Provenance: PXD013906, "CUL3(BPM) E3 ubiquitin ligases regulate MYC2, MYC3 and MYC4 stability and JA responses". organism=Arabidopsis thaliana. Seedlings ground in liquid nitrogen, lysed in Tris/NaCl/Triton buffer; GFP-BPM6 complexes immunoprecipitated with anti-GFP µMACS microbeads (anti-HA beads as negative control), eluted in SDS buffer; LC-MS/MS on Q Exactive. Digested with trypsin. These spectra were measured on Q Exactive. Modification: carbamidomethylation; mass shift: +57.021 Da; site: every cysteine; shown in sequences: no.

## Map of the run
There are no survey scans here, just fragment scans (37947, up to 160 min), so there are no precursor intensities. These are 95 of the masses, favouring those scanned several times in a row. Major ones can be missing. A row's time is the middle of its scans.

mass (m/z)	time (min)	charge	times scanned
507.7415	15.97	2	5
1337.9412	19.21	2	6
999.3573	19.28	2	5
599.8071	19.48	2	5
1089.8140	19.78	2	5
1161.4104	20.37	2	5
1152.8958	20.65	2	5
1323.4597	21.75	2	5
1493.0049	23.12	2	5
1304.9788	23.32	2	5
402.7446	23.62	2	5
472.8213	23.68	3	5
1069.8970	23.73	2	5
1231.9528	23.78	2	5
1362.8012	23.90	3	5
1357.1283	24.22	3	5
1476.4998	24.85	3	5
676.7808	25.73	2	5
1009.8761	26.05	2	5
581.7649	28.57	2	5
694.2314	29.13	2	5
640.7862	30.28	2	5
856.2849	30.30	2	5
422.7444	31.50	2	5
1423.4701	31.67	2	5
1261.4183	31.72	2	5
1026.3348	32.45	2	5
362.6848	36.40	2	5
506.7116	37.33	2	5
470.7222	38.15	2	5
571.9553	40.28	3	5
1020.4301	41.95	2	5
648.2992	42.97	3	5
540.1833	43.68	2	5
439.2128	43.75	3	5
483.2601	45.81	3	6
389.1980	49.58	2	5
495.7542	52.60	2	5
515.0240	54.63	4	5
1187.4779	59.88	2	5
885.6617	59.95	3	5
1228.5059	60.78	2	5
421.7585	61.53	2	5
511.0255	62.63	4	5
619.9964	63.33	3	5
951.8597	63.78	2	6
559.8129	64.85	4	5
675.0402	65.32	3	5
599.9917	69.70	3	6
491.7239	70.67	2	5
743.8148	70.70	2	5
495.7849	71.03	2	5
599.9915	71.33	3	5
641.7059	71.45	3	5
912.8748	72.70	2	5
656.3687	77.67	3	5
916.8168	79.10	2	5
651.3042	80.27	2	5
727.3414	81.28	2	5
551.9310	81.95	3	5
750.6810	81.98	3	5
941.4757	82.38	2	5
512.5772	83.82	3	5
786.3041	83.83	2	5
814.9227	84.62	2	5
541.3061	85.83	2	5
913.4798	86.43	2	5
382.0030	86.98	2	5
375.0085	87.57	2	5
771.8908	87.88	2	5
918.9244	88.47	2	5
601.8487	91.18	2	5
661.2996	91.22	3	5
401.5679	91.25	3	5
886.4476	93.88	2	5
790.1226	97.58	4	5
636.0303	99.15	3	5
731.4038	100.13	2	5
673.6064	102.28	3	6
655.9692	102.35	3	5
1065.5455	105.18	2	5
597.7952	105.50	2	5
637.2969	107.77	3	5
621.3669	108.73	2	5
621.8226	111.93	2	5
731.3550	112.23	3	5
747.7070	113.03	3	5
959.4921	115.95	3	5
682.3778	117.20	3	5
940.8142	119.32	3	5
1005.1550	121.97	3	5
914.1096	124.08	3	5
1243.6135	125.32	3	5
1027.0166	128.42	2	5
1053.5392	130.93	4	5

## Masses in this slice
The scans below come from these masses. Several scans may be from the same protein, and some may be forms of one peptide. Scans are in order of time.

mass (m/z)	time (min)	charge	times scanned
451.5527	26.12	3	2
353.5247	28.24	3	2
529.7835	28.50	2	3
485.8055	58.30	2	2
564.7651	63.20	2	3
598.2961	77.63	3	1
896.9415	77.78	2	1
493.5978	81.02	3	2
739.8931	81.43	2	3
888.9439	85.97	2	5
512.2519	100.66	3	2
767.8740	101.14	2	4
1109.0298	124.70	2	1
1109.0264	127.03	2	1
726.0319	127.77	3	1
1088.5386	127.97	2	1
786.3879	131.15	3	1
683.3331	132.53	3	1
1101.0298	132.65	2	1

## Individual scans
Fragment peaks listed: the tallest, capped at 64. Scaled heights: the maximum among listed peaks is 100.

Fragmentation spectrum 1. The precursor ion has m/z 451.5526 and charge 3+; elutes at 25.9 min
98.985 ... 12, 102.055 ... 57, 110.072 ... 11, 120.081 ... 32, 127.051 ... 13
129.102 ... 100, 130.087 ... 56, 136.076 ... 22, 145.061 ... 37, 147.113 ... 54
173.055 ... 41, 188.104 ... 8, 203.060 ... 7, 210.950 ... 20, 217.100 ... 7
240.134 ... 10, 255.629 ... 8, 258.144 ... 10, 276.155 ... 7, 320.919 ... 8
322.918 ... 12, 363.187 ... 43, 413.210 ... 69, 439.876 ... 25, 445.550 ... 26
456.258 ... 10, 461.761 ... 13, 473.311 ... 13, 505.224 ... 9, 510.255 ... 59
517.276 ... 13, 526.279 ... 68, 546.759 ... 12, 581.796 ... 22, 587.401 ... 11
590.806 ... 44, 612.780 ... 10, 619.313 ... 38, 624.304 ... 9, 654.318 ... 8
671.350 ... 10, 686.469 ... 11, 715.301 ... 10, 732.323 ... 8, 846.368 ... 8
Call: DGEERQKFSEK 99%
Protein: BAG family molecular chaperone regulator 7 (BAG7, Q9LVA0)
Annotated peaks: Imm-E = 102.06, Imm-F = 120.08, y1-H2O = 129.10, y1-NH3 = 130.09, a2 = 145.06, y1 = 147.11, b2 = 173.06, y4^2 = 255.63, y2-H2O = 258.14, y2 = 276.16, y3 = 363.19, y10^3 = 413.21, parent-H2O^3 = 445.55, y7^2 = 461.76, y4 = 510.26, y8-H2O^2 = 517.28, y8^2 = 526.28, y9-H2O^2 = 581.80, y9^2 = 590.81, y10^2 = 619.31, b6 = 715.30

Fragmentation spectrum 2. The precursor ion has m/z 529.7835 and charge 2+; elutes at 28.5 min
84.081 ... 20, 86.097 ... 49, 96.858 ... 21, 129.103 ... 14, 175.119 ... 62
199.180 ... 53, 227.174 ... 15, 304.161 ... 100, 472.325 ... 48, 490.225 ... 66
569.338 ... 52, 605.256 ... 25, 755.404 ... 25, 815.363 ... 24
Call: LIARDGEER 99%
Protein: BAG family molecular chaperone regulator 7 (BAG7, Q9LVA0)
Annotated peaks: Imm-L/I = 86.10, y1 = 175.12, a2 = 199.18, b2 = 227.17, y2 = 304.16, y4 = 490.23, b5 = 569.34, y5 = 605.26, b7 = 755.40, y7-NH3 = 815.36

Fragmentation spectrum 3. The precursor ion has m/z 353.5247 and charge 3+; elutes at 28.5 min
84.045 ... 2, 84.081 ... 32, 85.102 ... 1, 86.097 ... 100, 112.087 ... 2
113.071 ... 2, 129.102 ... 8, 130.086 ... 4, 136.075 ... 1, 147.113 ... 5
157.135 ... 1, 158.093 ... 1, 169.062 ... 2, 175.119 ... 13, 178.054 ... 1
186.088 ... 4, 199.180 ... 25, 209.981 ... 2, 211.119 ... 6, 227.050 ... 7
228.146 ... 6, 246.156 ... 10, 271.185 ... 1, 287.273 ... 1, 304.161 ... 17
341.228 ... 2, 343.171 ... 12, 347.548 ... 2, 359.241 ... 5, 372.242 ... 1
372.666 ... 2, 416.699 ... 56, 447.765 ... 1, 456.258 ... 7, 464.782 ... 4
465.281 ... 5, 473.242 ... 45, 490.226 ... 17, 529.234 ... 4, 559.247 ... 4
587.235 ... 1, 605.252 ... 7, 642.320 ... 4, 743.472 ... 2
The same neutral mass as scan 2, at another charge and at about the same time. Shared peaks include that scan's y1, y2, y4 and y5.
Call: LIARDGEER 99%
Protein: BAG family molecular chaperone regulator 7 (BAG7, Q9LVA0)
Annotated peaks: Imm-E-H2O = 84.05, Imm-L/I = 86.10, Imm-R-NH3 = 112.09, y1-NH3 = 158.09, y1 = 175.12, a2 = 199.18, internal AR = 228.15, y2 = 304.16, internal IAR = 341.23, internal ARD = 343.17, y6-NH3^2 = 372.67, y7^2 = 416.70, internal IARD = 456.26, y8^2 = 473.24, y4 = 490.23, y5 = 605.25

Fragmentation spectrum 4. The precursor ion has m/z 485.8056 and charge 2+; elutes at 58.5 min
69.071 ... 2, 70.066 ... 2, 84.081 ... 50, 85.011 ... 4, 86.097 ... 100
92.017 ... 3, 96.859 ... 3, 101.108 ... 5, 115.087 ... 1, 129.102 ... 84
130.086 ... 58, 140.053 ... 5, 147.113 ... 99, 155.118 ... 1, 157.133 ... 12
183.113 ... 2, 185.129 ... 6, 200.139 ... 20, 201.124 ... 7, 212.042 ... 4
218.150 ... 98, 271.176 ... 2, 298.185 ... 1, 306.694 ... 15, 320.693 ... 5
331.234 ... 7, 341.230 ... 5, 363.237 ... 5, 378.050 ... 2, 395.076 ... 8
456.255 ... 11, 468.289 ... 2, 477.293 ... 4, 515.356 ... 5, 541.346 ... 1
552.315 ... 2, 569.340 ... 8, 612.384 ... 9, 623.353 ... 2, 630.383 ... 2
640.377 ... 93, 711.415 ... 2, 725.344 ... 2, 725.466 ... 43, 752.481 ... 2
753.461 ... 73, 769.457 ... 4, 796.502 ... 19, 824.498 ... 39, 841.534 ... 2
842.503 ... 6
Call: ALRDLAIAK 99%
Protein: BAG family molecular chaperone regulator 7 (BAG7, Q9LVA0)
Annotated peaks: Imm-K-NH3 = 84.08, Imm-L/I = 86.10, Imm-K = 101.11, y1-H2O = 129.10, y1-NH3 = 130.09, y1 = 147.11, a2 = 157.13, b2 = 185.13, y2-H2O = 200.14, y2-NH3 = 201.12, y2 = 218.15, b6^2 = 320.69, y3 = 331.23, b3 = 341.23, b4 = 456.26, parent-NH3^2 = 477.29, y5 = 515.36, a5 = 541.35, b5-NH3 = 552.32, b5 = 569.34, a6 = 612.38, b6-NH3 = 623.35, y6 = 630.38, b6 = 640.38, a7 = 725.47, b7 = 753.46, y7-NH3 = 769.46, a8 = 796.50, b8 = 824.50

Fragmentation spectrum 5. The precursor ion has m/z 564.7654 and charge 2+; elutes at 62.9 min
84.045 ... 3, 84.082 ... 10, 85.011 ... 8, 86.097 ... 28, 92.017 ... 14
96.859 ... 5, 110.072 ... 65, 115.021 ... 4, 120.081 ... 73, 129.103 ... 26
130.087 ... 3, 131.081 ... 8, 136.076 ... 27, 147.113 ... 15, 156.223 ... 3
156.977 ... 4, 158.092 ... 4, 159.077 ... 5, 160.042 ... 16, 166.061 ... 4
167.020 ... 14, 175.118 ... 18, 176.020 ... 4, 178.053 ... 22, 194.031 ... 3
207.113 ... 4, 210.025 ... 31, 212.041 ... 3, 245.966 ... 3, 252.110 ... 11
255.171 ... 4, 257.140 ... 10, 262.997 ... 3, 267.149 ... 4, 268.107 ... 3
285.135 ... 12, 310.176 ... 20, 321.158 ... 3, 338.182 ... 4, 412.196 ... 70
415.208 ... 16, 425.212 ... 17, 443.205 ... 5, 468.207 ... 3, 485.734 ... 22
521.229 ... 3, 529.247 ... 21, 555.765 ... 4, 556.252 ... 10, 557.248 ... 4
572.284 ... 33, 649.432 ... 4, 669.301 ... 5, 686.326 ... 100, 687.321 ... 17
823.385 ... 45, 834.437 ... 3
Call: ASFHNFSYR 99%
Protein: BAG family molecular chaperone regulator 7 (BAG7, Q9LVA0)
Annotated peaks: Imm-H = 110.07, Imm-F = 120.08, a2 = 131.08, Imm-Y = 136.08, y1-NH3 = 158.09, b2 = 159.08, y1 = 175.12, internal HN = 252.11, internal FH-CO = 257.14, internal FH = 285.14, y2-NH3 = 321.16, y2 = 338.18, y6^2 = 412.20, a4 = 415.21, y3 = 425.21, b4 = 443.21, y7^2 = 485.73, y8^2 = 529.25, parent-H2O^2 = 555.77, parent-NH3^2 = 556.25, b5 = 557.25, y4 = 572.28, y5-NH3 = 669.30, y5 = 686.33, y6 = 823.39

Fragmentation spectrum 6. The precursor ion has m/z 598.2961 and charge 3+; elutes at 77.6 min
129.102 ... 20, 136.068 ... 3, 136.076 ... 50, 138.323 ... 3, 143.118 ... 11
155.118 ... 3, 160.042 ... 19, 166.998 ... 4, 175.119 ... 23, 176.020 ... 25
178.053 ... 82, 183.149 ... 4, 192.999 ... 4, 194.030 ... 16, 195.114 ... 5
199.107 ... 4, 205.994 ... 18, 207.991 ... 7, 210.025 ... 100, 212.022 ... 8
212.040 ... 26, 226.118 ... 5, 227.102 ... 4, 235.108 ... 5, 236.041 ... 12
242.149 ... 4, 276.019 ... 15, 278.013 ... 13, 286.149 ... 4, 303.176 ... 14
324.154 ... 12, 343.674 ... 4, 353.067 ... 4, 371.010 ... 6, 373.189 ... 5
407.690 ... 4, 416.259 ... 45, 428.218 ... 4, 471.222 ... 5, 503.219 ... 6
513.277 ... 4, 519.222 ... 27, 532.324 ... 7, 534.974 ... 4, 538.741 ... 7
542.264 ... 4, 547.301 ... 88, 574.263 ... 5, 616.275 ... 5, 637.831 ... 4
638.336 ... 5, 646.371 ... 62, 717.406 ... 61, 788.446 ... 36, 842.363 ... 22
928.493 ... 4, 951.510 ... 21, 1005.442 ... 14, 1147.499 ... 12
Call: NKEM[+15.9949]PPEYAAVMIQR 98%
Protein: BAG family molecular chaperone regulator 7 (BAG7, Q9LVA0)
Annotated peaks: Imm-Y = 136.08, y1 = 175.12, internal PP = 195.11, internal PE-CO = 199.11, b2-NH3 = 226.12, internal PE = 227.10, internal YA = 235.11, internal IQ = 242.15, y2-NH3 = 286.15, y2 = 303.18, internal PPE = 324.15, internal MIQ = 373.19, y3 = 416.26, b8^2 = 503.22, b4 = 519.22, b9^2 = 538.74, y4 = 547.30, b10^2 = 574.26, b5 = 616.28, y11^2 = 637.83, y11^2 13C = 638.34, y5 = 646.37, y6 = 717.41, y7 = 788.45, b7 = 842.36, y8 = 951.51, b8 = 1005.44, b10 = 1147.50

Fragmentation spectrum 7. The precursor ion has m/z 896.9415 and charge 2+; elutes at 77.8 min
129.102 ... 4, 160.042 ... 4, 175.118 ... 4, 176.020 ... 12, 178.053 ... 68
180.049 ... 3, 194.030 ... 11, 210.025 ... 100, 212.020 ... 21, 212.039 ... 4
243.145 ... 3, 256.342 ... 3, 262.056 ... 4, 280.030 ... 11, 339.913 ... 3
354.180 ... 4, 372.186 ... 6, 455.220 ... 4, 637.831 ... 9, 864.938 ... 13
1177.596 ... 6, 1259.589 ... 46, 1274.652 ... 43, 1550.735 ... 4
Call: NKEM[+15.9949]PPEYAAVMIQR 90%
Protein: BAG family molecular chaperone regulator 7 (BAG7, Q9LVA0)
Annotated peaks: y1 = 175.12, b2 = 243.15, b3-H2O = 354.18, b3 = 372.19, y11^2 = 637.83, parent-CH4SO^2 = 864.94, y10 = 1177.60, y11 = 1274.65, y13 = 1550.74

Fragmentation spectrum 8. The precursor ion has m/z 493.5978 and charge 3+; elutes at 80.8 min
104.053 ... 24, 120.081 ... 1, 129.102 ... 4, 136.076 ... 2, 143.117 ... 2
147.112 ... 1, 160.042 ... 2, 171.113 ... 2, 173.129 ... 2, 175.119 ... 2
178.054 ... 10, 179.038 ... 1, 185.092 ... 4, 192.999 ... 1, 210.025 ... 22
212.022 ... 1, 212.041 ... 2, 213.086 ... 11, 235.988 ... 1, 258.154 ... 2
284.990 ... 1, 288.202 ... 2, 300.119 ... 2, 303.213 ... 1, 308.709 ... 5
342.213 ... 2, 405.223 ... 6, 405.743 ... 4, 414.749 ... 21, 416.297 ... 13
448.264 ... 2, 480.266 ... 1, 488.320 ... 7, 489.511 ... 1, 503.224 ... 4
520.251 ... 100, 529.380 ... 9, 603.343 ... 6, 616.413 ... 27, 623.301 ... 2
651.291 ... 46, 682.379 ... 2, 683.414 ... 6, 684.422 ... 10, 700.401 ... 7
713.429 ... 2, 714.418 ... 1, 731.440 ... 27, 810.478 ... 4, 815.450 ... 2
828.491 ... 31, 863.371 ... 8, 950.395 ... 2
Call: RTFDMPDSLIRK 99%
Protein: BAG family molecular chaperone regulator 7 (BAG7, Q9LVA0)
Annotated peaks: Imm-M = 104.05, Imm-F = 120.08, y1-H2O = 129.10, y1 = 147.11, internal PD-CO = 185.09, internal PD = 213.09, b2 = 258.15, internal PDS = 300.12, y2 = 303.21, y5^2 = 308.71, b3 = 405.22, y7-H2O^2 = 405.74, y7^2 = 414.75, y3 = 416.30, y8^2 = 480.27, b4-NH3 = 503.22, b4 = 520.25, y4 = 529.38, y5 = 616.41, b5 = 651.29, y6-H2O = 713.43, y6-NH3 = 714.42, y6 = 731.44, y7-H2O = 810.48, y7 = 828.49, b7 = 863.37, b8 = 950.40

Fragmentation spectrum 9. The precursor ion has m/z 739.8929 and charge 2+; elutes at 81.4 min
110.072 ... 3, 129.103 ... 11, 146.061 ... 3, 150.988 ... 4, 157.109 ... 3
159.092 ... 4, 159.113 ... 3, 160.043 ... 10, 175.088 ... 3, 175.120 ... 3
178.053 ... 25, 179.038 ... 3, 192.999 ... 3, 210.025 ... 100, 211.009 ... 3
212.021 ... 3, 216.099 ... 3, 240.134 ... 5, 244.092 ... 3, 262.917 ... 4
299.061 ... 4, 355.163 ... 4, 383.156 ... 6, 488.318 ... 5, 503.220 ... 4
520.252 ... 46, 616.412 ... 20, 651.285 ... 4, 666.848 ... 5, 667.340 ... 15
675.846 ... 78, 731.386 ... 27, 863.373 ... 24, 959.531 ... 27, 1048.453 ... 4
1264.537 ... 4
The same neutral mass as scan 8, at another charge. Recurring here: that scan's b4, b5, b7 and y5.
Call: RTFDMPDSLIRK 90%
Protein: BAG family molecular chaperone regulator 7 (BAG7, Q9LVA0)
Annotated peaks: y1-H2O = 129.10, b4-NH3 = 503.22, b4 = 520.25, y5 = 616.41, b5 = 651.29, b11^2 = 666.85, parent-NH3^2 = 731.39, b7 = 863.37, y8 = 959.53

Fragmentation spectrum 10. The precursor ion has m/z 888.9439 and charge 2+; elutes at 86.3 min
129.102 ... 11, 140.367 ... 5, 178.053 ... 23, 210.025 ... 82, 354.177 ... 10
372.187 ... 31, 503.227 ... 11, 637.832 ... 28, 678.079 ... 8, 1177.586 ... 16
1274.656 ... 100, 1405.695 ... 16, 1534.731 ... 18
Against scan 7, this peptide measures about 16.00 Da lighter. Recurring here: scan 7's b3, y11 and y11^2. Shifted by that mass: scan 7's y13 to 1534.73.
Call: NKEMPPEYAAVMIQR 90%
Protein: BAG family molecular chaperone regulator 7 (BAG7, Q9LVA0)
Annotated peaks: b3-H2O = 354.18, b3 = 372.19, b4 = 503.23, y11^2 = 637.83, y11 = 1274.66, y12 = 1405.70, y13 = 1534.73

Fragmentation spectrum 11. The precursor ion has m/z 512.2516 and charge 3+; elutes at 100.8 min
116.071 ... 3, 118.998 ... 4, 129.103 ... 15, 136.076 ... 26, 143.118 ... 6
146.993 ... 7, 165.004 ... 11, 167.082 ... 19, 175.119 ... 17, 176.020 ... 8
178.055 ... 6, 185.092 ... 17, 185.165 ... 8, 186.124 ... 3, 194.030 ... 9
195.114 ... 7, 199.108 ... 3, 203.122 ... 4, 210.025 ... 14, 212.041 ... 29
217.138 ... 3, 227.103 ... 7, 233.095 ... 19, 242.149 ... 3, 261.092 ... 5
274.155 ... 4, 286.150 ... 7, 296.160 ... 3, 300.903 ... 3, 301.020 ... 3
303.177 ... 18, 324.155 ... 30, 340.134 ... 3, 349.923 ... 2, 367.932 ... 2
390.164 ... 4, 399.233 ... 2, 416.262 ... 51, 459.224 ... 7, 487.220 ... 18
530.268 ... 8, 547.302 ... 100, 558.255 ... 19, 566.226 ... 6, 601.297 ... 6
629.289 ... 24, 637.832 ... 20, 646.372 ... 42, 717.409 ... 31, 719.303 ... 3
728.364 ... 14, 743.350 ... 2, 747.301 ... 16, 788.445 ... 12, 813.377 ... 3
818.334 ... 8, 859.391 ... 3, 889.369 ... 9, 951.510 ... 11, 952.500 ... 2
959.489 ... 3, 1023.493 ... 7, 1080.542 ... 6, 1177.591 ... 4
Against scan 6, the neutral mass is about 258.13 Da lighter. Recurring here: scan 6's y2, y3, y4, y5, y6, y7, y8 and y11^2. Shifted by that mass: that scan's b4 to 261.09 (b2 here), b8 to 747.30 (b6 here), b10 to 889.37 (b8 here).
Call: EMPPEYAAVMIQR 99%
Protein: BAG family molecular chaperone regulator 7 (BAG7, Q9LVA0)
Annotated peaks: Imm-Y = 136.08, y1 = 175.12, internal PP = 195.11, internal PE-CO = 199.11, internal PE = 227.10, a2 = 233.10, internal IQ = 242.15, b2 = 261.09, y4^2 = 274.16, y2-NH3 = 286.15, y2 = 303.18, internal PPE = 324.16, b3-H2O = 340.13, internal PEY = 390.16, y3-NH3 = 399.23, y3 = 416.26, internal PPEY = 487.22, y4-NH3 = 530.27, y4 = 547.30, internal PPEYA = 558.26, b5-H2O = 566.23, internal PPEYAA = 629.29, y11^2 = 637.83, y5 = 646.37, y6 = 717.41, a6 = 719.30, b6 = 747.30, y7 = 788.45, b7 = 818.33, b8 = 889.37, y8 = 951.51, y9 = 1080.54, y10 = 1177.59

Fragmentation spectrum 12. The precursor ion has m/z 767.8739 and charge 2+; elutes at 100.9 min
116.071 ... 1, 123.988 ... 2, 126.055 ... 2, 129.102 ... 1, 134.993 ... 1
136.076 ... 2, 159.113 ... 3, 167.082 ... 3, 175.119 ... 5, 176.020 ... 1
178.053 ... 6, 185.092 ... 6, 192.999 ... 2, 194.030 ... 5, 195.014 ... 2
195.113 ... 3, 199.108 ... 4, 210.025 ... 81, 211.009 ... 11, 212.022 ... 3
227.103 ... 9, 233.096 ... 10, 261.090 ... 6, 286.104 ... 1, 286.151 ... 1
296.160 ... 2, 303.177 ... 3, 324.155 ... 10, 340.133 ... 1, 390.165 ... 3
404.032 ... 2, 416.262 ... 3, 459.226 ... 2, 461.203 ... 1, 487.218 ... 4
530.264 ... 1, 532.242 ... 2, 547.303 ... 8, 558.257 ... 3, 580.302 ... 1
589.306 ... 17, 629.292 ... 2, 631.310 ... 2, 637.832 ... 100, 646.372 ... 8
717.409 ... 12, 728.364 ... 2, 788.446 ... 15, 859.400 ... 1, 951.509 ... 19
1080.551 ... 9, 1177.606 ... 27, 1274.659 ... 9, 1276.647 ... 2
The same neutral mass as scan 11, in a different charge state and at about the same time. Shared peaks include scan 11's y4, y5, y6, y7, y8, y9, y10 and y11^2.
Call: EMPPEYAAVMIQR 99%
Protein: BAG family molecular chaperone regulator 7 (BAG7, Q9LVA0)
Annotated peaks: Imm-Y = 136.08, y1 = 175.12, internal PP = 195.11, internal PE-CO = 199.11, internal PE = 227.10, a2 = 233.10, b2 = 261.09, y2-NH3 = 286.15, y2 = 303.18, internal PPE = 324.16, b3-H2O = 340.13, internal PEY = 390.17, y3 = 416.26, internal PEYA = 461.20, internal PPEY = 487.22, internal PEYAA = 532.24, y4 = 547.30, internal PPEYA = 558.26, y10-H2O^2 = 580.30, y10^2 = 589.31, internal PPEYAA = 629.29, internal PEYAAV = 631.31, y11^2 = 637.83, y5 = 646.37, y6 = 717.41, y7 = 788.45, y8 = 951.51, y9 = 1080.55, y10 = 1177.61, y11 = 1274.66

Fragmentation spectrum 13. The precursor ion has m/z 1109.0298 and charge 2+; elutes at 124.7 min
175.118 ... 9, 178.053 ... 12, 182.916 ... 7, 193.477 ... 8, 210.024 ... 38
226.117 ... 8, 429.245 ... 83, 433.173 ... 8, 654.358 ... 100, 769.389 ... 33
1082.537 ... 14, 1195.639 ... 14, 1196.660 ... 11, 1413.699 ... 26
Call: SMVDELEAM[+15.9949]LDVVDPQPQGK 90%
Protein: BAG family molecular chaperone regulator 7 (BAG7, Q9LVA0)
Annotated peaks: internal PQ = 226.12, y4 = 429.25, b4 = 433.17, y6 = 654.36, y7 = 769.39, y10 = 1082.54, y11 = 1195.64, y13 = 1413.70

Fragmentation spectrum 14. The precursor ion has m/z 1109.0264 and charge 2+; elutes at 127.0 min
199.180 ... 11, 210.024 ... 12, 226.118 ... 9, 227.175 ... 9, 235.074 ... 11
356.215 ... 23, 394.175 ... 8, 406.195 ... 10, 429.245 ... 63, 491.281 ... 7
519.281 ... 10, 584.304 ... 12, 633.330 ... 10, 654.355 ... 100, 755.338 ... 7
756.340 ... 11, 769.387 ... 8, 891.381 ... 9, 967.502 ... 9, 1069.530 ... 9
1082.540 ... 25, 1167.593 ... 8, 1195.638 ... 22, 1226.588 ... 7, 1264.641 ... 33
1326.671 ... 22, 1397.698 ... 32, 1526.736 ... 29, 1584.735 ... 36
The same precursor as scan 13, but 2 min later. A modification may sit on another residue here, which would move the fragments between the two sites. The peaks in common include scan 13's y4, y6, y7, y10 and y11.
Call: SM[+15.9949]VDELEAMLDVVDPQPQGK 99%
Protein: BAG family molecular chaperone regulator 7 (BAG7, Q9LVA0)
Annotated peaks: internal PQ = 226.12, b2 = 235.07, y4 = 429.25, y6 = 654.36, b7-CH4SO = 756.34, y7 = 769.39, b8 = 891.38, y9 = 967.50, y10 = 1082.54, y11 = 1195.64, y12 = 1326.67, y13 = 1397.70, y14 = 1526.74

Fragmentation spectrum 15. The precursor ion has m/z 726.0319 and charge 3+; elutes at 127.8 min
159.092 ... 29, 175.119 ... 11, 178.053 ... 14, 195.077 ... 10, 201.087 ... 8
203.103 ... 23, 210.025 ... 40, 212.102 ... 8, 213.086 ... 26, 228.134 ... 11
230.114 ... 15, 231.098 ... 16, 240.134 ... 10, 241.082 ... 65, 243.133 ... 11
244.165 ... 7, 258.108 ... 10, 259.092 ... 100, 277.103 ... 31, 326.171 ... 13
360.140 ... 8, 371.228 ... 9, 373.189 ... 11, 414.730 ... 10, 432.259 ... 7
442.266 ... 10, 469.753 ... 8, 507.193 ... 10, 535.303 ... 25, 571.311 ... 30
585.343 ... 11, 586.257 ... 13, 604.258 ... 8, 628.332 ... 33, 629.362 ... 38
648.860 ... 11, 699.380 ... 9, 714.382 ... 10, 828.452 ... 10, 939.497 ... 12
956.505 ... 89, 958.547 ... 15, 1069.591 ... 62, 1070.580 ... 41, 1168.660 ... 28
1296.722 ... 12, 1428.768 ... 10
Call: KEIAEGVTQIVQMLETEEE 99%
Protein: BAG family molecular chaperone regulator 7 (BAG7, Q9LVA0)
Annotated peaks: internal AE = 201.09, internal ET-CO = 203.10, internal TQ-H2O = 212.10, internal ET-H2O = 213.09, internal VQ = 228.13, internal TQ = 230.11, internal ET = 231.10, b2-H2O = 240.13, internal EI = 243.13, internal AEG = 258.11, y2-H2O = 259.09, y2 = 277.10, internal ETE = 360.14, b3 = 371.23, internal QML = 373.19, b8^2 = 414.73, b4 = 442.27, b9-H2O^2 = 469.75, y4 = 507.19, b10^2 = 535.30, b5 = 571.31, b6 = 628.33, b12^2 = 648.86, b13^2 = 714.38, b8 = 828.45, b9 = 956.51, b10 = 1069.59, b11 = 1168.66, b12 = 1296.72

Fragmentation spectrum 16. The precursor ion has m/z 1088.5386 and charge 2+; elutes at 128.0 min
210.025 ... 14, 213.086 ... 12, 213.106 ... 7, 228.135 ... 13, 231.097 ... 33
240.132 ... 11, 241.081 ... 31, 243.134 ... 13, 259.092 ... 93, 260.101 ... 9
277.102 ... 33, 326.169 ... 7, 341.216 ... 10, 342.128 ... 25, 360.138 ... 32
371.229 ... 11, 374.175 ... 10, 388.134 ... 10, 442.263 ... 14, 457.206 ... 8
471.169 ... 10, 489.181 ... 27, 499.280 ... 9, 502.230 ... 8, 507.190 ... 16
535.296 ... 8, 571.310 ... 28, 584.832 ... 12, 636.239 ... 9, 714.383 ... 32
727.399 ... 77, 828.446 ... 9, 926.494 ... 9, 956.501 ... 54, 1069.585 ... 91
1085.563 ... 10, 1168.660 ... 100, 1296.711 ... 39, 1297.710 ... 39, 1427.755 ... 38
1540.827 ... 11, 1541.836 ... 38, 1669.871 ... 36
The same neutral mass as scan 15, at another charge and at about the same time. The peaks in common include scan 15's b9, b10, b10^2, b11, b12, b13^2, y2 and y4.
Call: KEIAEGVTQIVQMLETEEE 99%
Protein: BAG family molecular chaperone regulator 7 (BAG7, Q9LVA0)
Annotated peaks: internal ET-H2O = 213.09, internal VQ = 228.14, internal ET = 231.10, b2-H2O = 240.13, internal EI = 243.13, y2-H2O = 259.09, y2 = 277.10, internal QIV = 341.22, internal ETE-H2O = 342.13, internal ETE = 360.14, b3 = 371.23, internal MLE = 374.18, y3-H2O = 388.13, b4 = 442.26, y4-H2O = 489.18, internal QMLE = 502.23, y4 = 507.19, b10^2 = 535.30, b5 = 571.31, b11^2 = 584.83, y5 = 636.24, b13^2 = 714.38, b7 = 727.40, b8 = 828.45, b9 = 956.50, b10 = 1069.59, b11 = 1168.66, b12 = 1296.71, b12 13C = 1297.71, b13 = 1427.76, b14 = 1540.83, b15 = 1669.87

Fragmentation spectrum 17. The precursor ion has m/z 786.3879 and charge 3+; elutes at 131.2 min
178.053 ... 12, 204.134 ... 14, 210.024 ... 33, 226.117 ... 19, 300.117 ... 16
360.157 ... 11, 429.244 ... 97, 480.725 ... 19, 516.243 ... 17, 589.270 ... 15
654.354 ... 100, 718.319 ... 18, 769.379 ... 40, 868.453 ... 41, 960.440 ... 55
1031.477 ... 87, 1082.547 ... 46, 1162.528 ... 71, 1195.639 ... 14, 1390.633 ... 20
Compared with scan 13, this peptide measures about 140.10 Da heavier. Shared peaks include scan 13's y4, y6, y7, y10 and y11.
Call: RSMVDELEAMLDVVDPQPQGK 99%
Protein: BAG family molecular chaperone regulator 7 (BAG7, Q9LVA0)
Annotated peaks: y2 = 204.13, internal PQ = 226.12, internal MLD = 360.16, y4 = 429.24, b8^2 = 480.73, b9^2 = 516.24, b5 = 589.27, y6 = 654.35, b6 = 718.32, y7 = 769.38, y8 = 868.45, b8 = 960.44, b9 = 1031.48, y10 = 1082.55, b10 = 1162.53, y11 = 1195.64, b12 = 1390.63

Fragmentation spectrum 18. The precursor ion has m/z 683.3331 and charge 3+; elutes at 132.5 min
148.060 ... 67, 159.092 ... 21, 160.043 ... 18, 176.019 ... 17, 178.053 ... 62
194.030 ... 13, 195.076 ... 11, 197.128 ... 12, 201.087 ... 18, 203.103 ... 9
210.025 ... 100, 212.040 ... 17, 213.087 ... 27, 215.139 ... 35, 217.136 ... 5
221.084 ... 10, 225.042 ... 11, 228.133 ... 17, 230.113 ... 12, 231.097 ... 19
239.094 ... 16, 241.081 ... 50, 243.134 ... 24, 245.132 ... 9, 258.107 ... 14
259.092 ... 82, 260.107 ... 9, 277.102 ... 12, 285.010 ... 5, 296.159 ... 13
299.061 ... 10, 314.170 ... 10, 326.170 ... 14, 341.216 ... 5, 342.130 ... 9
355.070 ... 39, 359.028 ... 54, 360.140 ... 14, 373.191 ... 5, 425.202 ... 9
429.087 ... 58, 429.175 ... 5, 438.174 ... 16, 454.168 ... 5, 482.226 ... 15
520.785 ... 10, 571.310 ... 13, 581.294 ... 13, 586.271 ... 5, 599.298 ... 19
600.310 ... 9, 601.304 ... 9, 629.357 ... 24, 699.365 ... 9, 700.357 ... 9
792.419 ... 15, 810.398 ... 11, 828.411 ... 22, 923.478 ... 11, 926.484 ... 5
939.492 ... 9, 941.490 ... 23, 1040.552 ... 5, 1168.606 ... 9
Against scan 16, this peptide measures about 128.09 Da lighter. Shared peaks include that scan's y2. Moved by the same mass: scan 16's b4 to 314.17 (b3 here), b8 to 700.36 (b7 here), b9 to 828.41 (b8 here), b10 to 941.49 (b9 here), b11 to 1040.55 (b10 here).
Call: EIAEGVTQIVQMLETEEE 99%
Protein: BAG family molecular chaperone regulator 7 (BAG7, Q9LVA0)
Annotated peaks: y1 = 148.06, a2 = 215.14, b2 = 243.13, internal AEG = 258.11, y2-H2O = 259.09, y2 = 277.10, b3-H2O = 296.16, b3 = 314.17, internal QIV = 341.22, internal ETE-H2O = 342.13, internal ETE = 360.14, internal QML = 373.19, b4-H2O = 425.20, b5-H2O = 482.23, a6 = 571.31, b6-H2O = 581.29, b6 = 599.30, b7 = 700.36, b8-H2O = 810.40, b8 = 828.41, b9-H2O = 923.48, b9 = 941.49, b10 = 1040.55, b11 = 1168.61

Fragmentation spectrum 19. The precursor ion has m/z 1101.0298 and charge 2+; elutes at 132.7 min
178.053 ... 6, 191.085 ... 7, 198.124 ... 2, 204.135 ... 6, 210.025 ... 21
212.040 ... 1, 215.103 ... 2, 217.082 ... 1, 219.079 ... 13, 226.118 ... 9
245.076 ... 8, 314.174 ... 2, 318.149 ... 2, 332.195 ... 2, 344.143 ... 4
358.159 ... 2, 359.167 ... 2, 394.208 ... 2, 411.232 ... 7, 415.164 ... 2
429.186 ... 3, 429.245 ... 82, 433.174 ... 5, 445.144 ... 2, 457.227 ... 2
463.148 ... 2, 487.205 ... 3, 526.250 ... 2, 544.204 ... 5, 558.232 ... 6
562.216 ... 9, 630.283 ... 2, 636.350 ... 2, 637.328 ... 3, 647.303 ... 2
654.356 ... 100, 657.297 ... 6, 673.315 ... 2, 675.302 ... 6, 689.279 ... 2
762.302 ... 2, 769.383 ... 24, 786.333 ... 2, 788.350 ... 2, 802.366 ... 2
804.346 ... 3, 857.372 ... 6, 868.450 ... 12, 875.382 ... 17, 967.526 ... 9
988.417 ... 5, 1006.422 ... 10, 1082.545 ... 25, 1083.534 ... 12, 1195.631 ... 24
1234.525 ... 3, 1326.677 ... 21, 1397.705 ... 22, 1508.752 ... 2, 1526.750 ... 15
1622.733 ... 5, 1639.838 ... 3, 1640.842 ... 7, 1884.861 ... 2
Against scan 14, the neutral mass is about 15.99 Da lighter. The peaks in common include scan 14's y4, y6, y7, y10, y11, y12, y13 and y14. Shifted by that mass: that scan's b2 to 219.08, b8 to 875.38.
Call: SMVDELEAMLDVVDPQPQGK 99%
Protein: BAG family molecular chaperone regulator 7 (BAG7, Q9LVA0)
Annotated peaks: a2 = 191.09, internal PQ-CO = 198.12, y2 = 204.14, internal VD = 215.10, internal DE-CO = 217.08, b2 = 219.08, internal PQ = 226.12, internal DE = 245.08, b3 = 318.15, y3 = 332.20, internal VDE = 344.14, internal DEL = 358.16, y4-H2O = 411.23, b4-H2O = 415.16, y4 = 429.25, b4 = 433.17, internal VDEL = 457.23, internal DELE = 487.21, b5-H2O = 544.20, b5 = 562.22, y6-NH3 = 637.33, a6 = 647.30, y6 = 654.36, b6-H2O = 657.30, b6 = 675.30, y7 = 769.38, b7-H2O = 786.33, b7 = 804.35, b8-H2O = 857.37, y8 = 868.45, b8 = 875.38, y9 = 967.53, b9-H2O = 988.42, b9 = 1006.42, y10 = 1082.55, y11 = 1195.63, b11 = 1234.53, y12 = 1326.68, y13 = 1397.71, y14-H2O = 1508.75, y14 = 1526.75, y15 = 1639.84

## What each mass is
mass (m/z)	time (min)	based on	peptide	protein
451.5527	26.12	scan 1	DGEERQKFSEK	BAG7
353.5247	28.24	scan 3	LIARDGEER	BAG7
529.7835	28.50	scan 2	LIARDGEER	BAG7
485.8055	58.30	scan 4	ALRDLAIAK	BAG7
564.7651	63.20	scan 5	ASFHNFSYR	BAG7
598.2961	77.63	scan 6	NKEM[+15.9949]PPEYAAVMIQR	BAG7
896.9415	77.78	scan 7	NKEM[+15.9949]PPEYAAVMIQR	BAG7
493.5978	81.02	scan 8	RTFDMPDSLIRK	BAG7
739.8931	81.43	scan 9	RTFDMPDSLIRK	BAG7
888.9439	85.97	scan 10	NKEMPPEYAAVMIQR	BAG7
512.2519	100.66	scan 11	EMPPEYAAVMIQR	BAG7
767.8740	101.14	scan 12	EMPPEYAAVMIQR	BAG7
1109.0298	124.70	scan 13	SMVDELEAM[+15.9949]LDVVDPQPQGK	BAG7
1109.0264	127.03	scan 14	SM[+15.9949]VDELEAMLDVVDPQPQGK	BAG7
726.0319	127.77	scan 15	KEIAEGVTQIVQMLETEEE	BAG7
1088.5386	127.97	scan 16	KEIAEGVTQIVQMLETEEE	BAG7
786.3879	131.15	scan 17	RSMVDELEAMLDVVDPQPQGK	BAG7
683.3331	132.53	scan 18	EIAEGVTQIVQMLETEEE	BAG7
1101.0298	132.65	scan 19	SMVDELEAMLDVVDPQPQGK	BAG7

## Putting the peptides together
- Scans 1, 2, 3, 4, 5, 6, 7, 8, 9, 10, 11, 12, 13, 14, 15, 16, 17, 18 and 19: 11 peptides of BAG family molecular chaperone regulator 7 (BAG7, Q9LVA0). These scans cover residues 298-312, 327-335, 343-351, 353-367, 390-410 and 417-446 of its 446 residues.